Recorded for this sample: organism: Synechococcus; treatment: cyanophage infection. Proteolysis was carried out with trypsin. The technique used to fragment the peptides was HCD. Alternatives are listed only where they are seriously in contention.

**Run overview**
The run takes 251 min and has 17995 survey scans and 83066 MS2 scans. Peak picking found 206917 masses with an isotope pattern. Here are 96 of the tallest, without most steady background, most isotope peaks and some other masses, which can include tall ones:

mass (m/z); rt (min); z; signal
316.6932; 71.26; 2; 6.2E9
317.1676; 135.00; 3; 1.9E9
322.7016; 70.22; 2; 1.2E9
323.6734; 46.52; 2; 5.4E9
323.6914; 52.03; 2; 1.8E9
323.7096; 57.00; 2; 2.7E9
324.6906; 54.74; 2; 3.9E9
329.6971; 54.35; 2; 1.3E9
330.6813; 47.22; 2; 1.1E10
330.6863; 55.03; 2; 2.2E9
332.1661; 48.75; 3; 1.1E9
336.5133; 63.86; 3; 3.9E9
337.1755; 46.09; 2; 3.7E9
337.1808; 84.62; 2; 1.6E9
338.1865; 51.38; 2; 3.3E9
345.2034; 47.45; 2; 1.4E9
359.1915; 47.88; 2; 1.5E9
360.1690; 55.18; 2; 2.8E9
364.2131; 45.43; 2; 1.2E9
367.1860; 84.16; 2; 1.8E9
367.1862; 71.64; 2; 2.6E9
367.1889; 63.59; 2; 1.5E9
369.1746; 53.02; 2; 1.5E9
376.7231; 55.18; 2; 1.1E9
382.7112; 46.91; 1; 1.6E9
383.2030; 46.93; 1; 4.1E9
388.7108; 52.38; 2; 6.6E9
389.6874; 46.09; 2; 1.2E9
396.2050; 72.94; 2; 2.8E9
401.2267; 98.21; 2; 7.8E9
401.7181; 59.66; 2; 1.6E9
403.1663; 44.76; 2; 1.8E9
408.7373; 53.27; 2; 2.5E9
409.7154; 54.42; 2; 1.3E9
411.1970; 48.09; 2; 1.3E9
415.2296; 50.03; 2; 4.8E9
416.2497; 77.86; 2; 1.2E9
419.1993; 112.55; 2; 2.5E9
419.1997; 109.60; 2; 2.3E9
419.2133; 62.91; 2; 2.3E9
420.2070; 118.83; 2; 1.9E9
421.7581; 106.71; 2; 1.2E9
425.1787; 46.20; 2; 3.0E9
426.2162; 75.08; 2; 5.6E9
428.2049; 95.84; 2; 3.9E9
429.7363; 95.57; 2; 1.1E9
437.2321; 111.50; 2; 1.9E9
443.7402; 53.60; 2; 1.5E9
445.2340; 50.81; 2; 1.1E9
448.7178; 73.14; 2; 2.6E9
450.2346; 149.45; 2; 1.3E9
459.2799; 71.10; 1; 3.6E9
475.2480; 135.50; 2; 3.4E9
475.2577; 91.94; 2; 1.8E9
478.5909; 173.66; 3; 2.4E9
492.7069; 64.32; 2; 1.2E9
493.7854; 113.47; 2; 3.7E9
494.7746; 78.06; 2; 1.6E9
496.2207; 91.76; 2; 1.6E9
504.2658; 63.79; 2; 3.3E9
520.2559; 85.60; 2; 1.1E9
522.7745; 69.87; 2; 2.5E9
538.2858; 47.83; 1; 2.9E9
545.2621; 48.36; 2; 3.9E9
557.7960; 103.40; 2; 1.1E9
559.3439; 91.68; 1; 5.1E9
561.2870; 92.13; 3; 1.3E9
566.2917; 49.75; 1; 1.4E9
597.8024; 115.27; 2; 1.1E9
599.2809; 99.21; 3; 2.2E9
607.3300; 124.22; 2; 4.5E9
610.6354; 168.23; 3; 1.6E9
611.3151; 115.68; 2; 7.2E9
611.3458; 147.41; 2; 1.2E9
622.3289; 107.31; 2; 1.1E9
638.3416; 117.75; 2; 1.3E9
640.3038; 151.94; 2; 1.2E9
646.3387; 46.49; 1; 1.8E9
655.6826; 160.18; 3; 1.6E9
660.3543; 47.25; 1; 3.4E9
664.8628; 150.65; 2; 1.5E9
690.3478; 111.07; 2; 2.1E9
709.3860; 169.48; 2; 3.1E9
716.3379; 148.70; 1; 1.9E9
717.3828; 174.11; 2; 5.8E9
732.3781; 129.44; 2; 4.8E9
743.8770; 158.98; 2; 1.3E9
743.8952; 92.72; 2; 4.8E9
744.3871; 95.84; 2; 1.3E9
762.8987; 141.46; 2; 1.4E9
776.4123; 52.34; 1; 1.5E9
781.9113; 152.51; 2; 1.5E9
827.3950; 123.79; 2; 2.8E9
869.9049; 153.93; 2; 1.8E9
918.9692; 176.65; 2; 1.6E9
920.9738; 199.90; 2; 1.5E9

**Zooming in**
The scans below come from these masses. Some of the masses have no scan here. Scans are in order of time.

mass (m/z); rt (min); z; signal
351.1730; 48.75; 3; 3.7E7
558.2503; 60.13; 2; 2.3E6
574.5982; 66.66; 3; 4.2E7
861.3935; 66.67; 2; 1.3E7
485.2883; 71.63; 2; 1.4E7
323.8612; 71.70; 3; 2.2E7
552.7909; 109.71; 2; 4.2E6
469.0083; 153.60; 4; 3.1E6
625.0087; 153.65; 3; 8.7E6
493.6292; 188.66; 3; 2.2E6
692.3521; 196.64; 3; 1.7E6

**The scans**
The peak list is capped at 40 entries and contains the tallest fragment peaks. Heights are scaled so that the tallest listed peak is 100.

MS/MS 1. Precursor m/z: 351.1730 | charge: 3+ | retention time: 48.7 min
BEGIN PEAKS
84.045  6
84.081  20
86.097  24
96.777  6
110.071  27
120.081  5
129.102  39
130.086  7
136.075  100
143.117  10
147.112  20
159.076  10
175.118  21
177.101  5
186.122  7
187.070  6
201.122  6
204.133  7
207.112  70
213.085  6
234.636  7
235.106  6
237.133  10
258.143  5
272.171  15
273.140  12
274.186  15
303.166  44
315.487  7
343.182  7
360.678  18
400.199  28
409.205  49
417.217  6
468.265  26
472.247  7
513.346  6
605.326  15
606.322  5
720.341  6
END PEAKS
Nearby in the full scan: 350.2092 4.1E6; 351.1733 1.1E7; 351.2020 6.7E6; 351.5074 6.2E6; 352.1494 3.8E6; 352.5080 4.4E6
Best hit: AYPDHH[Carbamidomethyl]VR
Match probability: 0.90
Annotation: 136.075 -> Y immonium, 207.112 -> a2, 409.205 -> y6 2+, 303.166 -> y4 2+, 400.199 -> y6-H2O 2+, 110.071 -> H immonium, 468.265 -> y3, 175.118 -> y1, 360.678 -> y5 2+, 605.326 -> y4, 274.186 -> y2, 273.140 -> y6 3+, 234.636 -> y3 2+, 235.106 -> b2, 213.085 -> int PD

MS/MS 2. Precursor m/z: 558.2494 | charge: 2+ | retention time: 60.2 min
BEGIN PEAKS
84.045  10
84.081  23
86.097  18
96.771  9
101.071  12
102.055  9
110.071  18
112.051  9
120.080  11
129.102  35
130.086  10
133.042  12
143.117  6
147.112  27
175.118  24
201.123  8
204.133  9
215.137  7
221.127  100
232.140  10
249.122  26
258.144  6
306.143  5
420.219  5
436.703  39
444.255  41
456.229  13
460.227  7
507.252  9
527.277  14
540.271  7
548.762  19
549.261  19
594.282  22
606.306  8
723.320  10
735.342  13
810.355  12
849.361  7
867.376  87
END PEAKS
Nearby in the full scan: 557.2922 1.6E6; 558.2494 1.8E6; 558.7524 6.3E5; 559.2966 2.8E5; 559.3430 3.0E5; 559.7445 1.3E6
Best hit: TFGSESSTSGR
Match probability: 0.99
Annotation: 221.127 -> a2, 867.376 -> y9, 249.122 -> b2, 175.118 -> y1, 594.282 -> y6, 810.355 -> y8, 120.080 -> F immonium, 232.140 -> y2, 723.320 -> y7, 84.045 -> E-H2O immonium, 102.055 -> E immonium, 507.252 -> y5, 849.361 -> y9-H2O, 306.143 -> b3, 420.219 -> y4

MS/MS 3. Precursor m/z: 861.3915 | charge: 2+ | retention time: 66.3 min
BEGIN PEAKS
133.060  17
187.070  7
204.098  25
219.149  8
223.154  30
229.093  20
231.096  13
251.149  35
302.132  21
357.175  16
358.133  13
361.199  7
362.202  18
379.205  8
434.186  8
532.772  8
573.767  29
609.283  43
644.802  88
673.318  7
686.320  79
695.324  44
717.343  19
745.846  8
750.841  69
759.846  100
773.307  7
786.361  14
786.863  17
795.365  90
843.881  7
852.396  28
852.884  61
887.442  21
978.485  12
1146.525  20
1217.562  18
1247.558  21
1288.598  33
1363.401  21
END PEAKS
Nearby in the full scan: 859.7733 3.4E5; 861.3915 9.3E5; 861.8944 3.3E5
Best hit: HIQSNHGLSGDAATEAN
Match probability: 0.99
Annotation: 759.846 -> b15 2+, 795.365 -> b16 2+, 644.802 -> b13 2+, 686.320 -> b14-H2O 2+, 750.841 -> b15-H2O 2+, 852.884 -> prec-NH3 2+, 695.324 -> b14 2+, 609.283 -> b12 2+, 251.149 -> b2, 1288.598 -> b13, 223.154 -> a2, 573.767 -> b11 2+, 204.098 -> y2, 887.442 -> b8, 302.132 -> int ATE, 1146.525 -> b11, 717.343 -> b6, 1217.562 -> b12, 786.863 -> b16-H2O 2+ isotope, 133.060 -> y1, 786.361 -> b16-H2O 2+, 231.096 -> int TE, 434.186 -> y4, 379.205 -> b3, 361.199 -> b3-H2O, 187.070 -> y2-NH3

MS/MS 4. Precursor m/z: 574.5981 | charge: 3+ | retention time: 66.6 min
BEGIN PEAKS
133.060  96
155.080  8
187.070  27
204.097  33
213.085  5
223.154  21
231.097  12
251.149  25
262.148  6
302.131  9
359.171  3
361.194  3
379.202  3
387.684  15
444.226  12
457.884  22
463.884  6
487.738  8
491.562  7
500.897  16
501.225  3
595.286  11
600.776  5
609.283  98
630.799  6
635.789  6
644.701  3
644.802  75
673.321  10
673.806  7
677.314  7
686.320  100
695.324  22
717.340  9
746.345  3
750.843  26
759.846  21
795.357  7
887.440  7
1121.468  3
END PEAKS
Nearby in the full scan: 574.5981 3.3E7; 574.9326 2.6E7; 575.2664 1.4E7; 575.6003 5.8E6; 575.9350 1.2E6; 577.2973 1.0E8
The same neutral mass as scan 3, at another charge and at about the same time. Shared peaks include scan 3's b8, b12 2+, b13 2+, b14 2+, b15 2+, b16 2+, y1 and y2.
Best hit: HIQSNHGLSGDAATEAN
Match probability: 0.99
Annotation: 686.320 -> b14-H2O 2+, 609.283 -> b12 2+, 133.060 -> y1, 644.802 -> b13 2+, 204.097 -> y2, 187.070 -> y2-NH3, 750.843 -> b15-H2O 2+, 251.149 -> b2, 695.324 -> b14 2+, 759.846 -> b15 2+, 223.154 -> a2, 387.684 -> b7 2+, 444.226 -> b8 2+, 231.097 -> int TE, 717.340 -> b6, 302.131 -> int ATE, 487.738 -> b9 2+, 795.357 -> b16 2+, 887.440 -> b8, 635.789 -> b13-H2O 2+, 213.085 -> int TE-H2O, 600.776 -> b12-NH3 2+, 361.194 -> b3-H2O, 359.171 -> b6 2+, 379.202 -> b3

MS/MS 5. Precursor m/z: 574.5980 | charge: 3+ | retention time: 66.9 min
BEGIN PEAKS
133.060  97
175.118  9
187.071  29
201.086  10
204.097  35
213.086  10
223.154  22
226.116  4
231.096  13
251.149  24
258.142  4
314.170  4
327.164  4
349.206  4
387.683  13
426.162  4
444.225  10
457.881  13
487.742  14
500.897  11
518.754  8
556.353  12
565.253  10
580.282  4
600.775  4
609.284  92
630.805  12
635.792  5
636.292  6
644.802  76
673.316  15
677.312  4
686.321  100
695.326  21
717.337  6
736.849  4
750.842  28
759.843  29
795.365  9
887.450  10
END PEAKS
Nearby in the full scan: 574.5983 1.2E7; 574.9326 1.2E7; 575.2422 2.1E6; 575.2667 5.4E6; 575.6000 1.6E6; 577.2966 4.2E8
Same precursor as scan 4 and at about the same time. The peaks in common include that scan's b9 2+, b12 2+, b13 2+, b14 2+, b15 2+, b16 2+, y1 and y2.
Best hit: HIQSNHGLSGDAATEAN
Match probability: 0.99
Annotation: 686.321 -> b14-H2O 2+, 133.060 -> y1, 609.284 -> b12 2+, 644.802 -> b13 2+, 204.097 -> y2, 759.843 -> b15 2+, 187.071 -> y2-NH3, 750.842 -> b15-H2O 2+, 251.149 -> b2, 223.154 -> a2, 695.326 -> b14 2+, 487.742 -> b9 2+, 231.096 -> int TE, 387.683 -> b7 2+, 201.086 -> int EA, 444.225 -> b8 2+, 213.086 -> int TE-H2O, 565.253 -> b11-NH3 2+, 887.450 -> b8, 795.365 -> b16 2+, 717.337 -> b6, 636.292 -> b13-NH3 2+, 635.792 -> b13-H2O 2+, 600.775 -> b12-NH3 2+, 580.282 -> b5, 258.142 -> int GLS

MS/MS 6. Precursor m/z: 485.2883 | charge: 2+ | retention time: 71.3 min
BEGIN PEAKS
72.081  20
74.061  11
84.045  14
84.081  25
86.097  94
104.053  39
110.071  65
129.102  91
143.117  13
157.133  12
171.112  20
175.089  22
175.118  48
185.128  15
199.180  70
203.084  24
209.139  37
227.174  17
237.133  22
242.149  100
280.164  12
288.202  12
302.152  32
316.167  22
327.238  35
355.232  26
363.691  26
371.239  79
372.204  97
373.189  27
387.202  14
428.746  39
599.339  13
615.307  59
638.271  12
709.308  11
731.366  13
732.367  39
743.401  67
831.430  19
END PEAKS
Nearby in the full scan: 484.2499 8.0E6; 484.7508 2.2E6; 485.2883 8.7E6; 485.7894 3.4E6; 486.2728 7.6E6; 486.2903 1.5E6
Best hit: LLKEDPVR
Match probability: 0.98
Annotation: 372.204 -> y6 2+, 86.097 -> L/I immonium, 371.239 -> y3, 199.180 -> a2, 743.401 -> y6, 615.307 -> y5, 175.118 -> y1, 428.746 -> y7 2+, 363.691 -> y6-NH3 2+, 84.081 -> K-NH3 immonium, 72.081 -> V immonium, 227.174 -> b2, 84.045 -> E-H2O immonium, 599.339 -> b5

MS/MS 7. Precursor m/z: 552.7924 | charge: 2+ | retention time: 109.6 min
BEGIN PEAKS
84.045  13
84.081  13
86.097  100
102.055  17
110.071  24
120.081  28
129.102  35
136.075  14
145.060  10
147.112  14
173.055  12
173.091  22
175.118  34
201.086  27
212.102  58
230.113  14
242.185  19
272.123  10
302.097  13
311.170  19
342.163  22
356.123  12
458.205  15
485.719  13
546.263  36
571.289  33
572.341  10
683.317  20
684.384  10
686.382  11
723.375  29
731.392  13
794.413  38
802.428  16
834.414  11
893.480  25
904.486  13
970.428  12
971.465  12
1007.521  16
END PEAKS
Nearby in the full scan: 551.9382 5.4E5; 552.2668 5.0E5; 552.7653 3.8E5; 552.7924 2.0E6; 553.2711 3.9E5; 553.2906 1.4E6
Best hit: PNVASQYGIR
Match probability: 0.99
Annotation: 86.097 -> L/I immonium, 212.102 -> b2, 794.413 -> y7, 175.118 -> y1, 723.375 -> y6, 893.480 -> y8, 311.170 -> b3, 1007.521 -> y9, 136.075 -> Y immonium, 84.045 -> Q-NH3 immonium

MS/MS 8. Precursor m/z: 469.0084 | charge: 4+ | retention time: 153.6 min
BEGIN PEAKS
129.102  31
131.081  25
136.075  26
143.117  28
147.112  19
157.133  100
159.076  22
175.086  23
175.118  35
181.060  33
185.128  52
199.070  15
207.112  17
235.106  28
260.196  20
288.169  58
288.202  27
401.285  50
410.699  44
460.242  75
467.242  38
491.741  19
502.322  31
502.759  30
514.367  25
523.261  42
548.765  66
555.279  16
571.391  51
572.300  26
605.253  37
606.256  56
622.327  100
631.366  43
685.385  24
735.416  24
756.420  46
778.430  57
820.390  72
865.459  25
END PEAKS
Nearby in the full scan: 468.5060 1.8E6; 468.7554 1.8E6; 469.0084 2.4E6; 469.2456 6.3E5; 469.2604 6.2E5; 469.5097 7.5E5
Best hit: [Carbamidomethyl]-TKVDALAIAIGTSHGAYK
Match probability: 0.25
Close rivals: TK[Carbamidomethyl]VDALAIAIGTSHGAYK - 0.10
Annotation (top candidate): 820.390 -> y8, 756.420 -> b7, 410.699 -> y8 2+, 467.242 -> y9 2+, 129.102 -> y1-H2O, 502.759 -> y10 2+, 572.300 -> b5, 136.075 -> Y immonium, 131.081 -> a1, 685.385 -> b6, 159.076 -> b1, 147.112 -> y1, 555.279 -> b5-NH3

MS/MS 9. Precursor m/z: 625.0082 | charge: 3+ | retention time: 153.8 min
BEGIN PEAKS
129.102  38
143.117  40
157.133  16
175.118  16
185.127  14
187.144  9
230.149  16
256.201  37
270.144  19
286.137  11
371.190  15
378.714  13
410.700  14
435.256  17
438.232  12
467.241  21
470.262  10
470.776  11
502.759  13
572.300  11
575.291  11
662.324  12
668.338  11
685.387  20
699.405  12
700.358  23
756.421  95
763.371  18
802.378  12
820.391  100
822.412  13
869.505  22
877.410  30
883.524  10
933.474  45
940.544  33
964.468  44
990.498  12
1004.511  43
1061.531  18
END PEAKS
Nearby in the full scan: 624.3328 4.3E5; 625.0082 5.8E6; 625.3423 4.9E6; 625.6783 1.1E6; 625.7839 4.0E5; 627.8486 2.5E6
Best hit: TKVD[Carbamidomethyl]ALAIAIGTSHGAYK
Match probability: 0.35
Close rivals: TK[Carbamidomethyl]VDALAIAIGTSHGAYK - 0.25
Annotation (top candidate): 820.391 -> y8, 756.421 -> b7, 933.474 -> y9, 1004.511 -> y10, 129.102 -> y1-H2O, 940.544 -> b9, 869.505 -> b8, 467.241 -> y9 2+, 685.387 -> b6, 763.371 -> y7, 435.256 -> b8 2+, 157.133 -> int AL-CO, 230.149 -> b2, 185.127 -> int AL, 410.700 -> y8 2+, 378.714 -> b7 2+, 502.759 -> y10 2+, 802.378 -> y8-H2O, 438.232 -> y4, 662.324 -> y6, 572.300 -> b5, 470.776 -> b9 2+, 575.291 -> y5

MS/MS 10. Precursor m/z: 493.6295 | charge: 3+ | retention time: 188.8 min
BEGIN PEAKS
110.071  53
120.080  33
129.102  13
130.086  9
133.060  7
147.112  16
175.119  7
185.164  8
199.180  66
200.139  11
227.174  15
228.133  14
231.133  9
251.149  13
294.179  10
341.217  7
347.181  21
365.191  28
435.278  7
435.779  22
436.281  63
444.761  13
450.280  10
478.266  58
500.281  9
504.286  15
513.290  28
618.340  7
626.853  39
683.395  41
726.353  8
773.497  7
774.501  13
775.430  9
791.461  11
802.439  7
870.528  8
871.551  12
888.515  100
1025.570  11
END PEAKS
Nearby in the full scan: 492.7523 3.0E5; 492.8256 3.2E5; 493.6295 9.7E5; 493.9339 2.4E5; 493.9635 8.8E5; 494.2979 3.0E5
Best hit: IINIHPSLLPSFK
Match probability: 0.99
Annotation: 199.180 -> a2, 478.266 -> y4, 110.071 -> H immonium, 683.395 -> y12 2+, 626.853 -> y11 2+, 120.080 -> F immonium, 365.191 -> int NIH, 513.290 -> y9 2+, 147.112 -> y1, 504.286 -> y9-H2O 2+, 227.174 -> b2, 228.133 -> int IN, 129.102 -> y1-H2O, 251.149 -> int IH, 791.461 -> y7, 200.139 -> int IN-CO, 1025.570 -> y9, 294.179 -> y2, 130.086 -> y1-NH3, 341.217 -> b3, 618.340 -> y11-NH3 2+

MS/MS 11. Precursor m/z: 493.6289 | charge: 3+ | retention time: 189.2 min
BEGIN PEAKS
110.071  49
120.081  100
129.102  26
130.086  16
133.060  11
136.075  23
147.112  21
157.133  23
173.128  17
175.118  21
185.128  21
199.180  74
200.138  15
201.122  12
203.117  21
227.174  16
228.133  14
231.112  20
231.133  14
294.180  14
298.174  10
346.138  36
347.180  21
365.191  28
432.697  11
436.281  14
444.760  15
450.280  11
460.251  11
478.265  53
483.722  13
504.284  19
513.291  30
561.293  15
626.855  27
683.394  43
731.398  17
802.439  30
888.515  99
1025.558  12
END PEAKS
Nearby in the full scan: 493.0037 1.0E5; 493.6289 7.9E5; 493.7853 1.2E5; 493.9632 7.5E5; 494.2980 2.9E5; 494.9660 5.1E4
Same precursor as scan 10 and at about the same time. Shared peaks include that scan's b2, y1, y2, y4, y9 2+, y11 2+ and y12 2+.
Best hit: IINIHPSLLPSFK
Match probability: 0.99
Annotation: 120.081 -> F immonium, 199.180 -> a2, 478.265 -> y4, 110.071 -> H immonium, 683.394 -> y12 2+, 513.291 -> y9 2+, 365.191 -> int NIH, 626.855 -> y11 2+, 129.102 -> y1-H2O, 147.112 -> y1, 504.284 -> y9-H2O 2+, 173.128 -> int SL-CO, 227.174 -> b2, 130.086 -> y1-NH3, 200.138 -> int IN-CO, 228.133 -> int IN, 294.180 -> y2, 201.122 -> int SL, 460.251 -> y4-H2O, 298.174 -> int PSL

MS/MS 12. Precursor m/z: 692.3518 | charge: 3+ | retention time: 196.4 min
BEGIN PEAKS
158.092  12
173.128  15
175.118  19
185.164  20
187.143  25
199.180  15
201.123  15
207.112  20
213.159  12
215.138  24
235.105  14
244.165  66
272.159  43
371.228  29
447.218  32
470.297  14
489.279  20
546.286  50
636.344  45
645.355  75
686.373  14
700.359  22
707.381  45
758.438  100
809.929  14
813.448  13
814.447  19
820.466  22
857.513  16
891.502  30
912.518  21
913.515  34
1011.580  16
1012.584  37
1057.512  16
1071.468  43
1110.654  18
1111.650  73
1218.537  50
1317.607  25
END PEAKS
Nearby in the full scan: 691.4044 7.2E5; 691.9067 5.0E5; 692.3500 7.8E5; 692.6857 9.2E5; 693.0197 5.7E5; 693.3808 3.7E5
Best hit: SFTPHLDTGDFVIVVNADK
Match probability: 0.90
Annotation: 758.438 -> y7, 645.355 -> y6, 1218.537 -> b11, 546.286 -> y5, 1071.468 -> b10, 447.218 -> y4, 1317.607 -> b12, 207.112 -> a2, 857.513 -> y8, 235.105 -> b2

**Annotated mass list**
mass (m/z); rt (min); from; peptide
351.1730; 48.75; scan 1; AYPDHH[Carbamidomethyl]VR
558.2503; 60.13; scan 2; TFGSESSTSGR
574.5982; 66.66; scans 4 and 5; HIQSNHGLSGDAATEAN
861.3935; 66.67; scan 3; HIQSNHGLSGDAATEAN
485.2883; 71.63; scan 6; LLKEDPVR
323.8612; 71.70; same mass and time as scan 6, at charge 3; LLKEDPVR
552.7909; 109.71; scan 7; PNVASQYGIR
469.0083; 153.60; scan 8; [Carbamidomethyl]-TKVDALAIAIGTSHGAYK (only a guess)
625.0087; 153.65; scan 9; TKVD[Carbamidomethyl]ALAIAIGTSHGAYK (only a guess)
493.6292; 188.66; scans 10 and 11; IINIHPSLLPSFK
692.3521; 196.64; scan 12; SFTPHLDTGDFVIVVNADK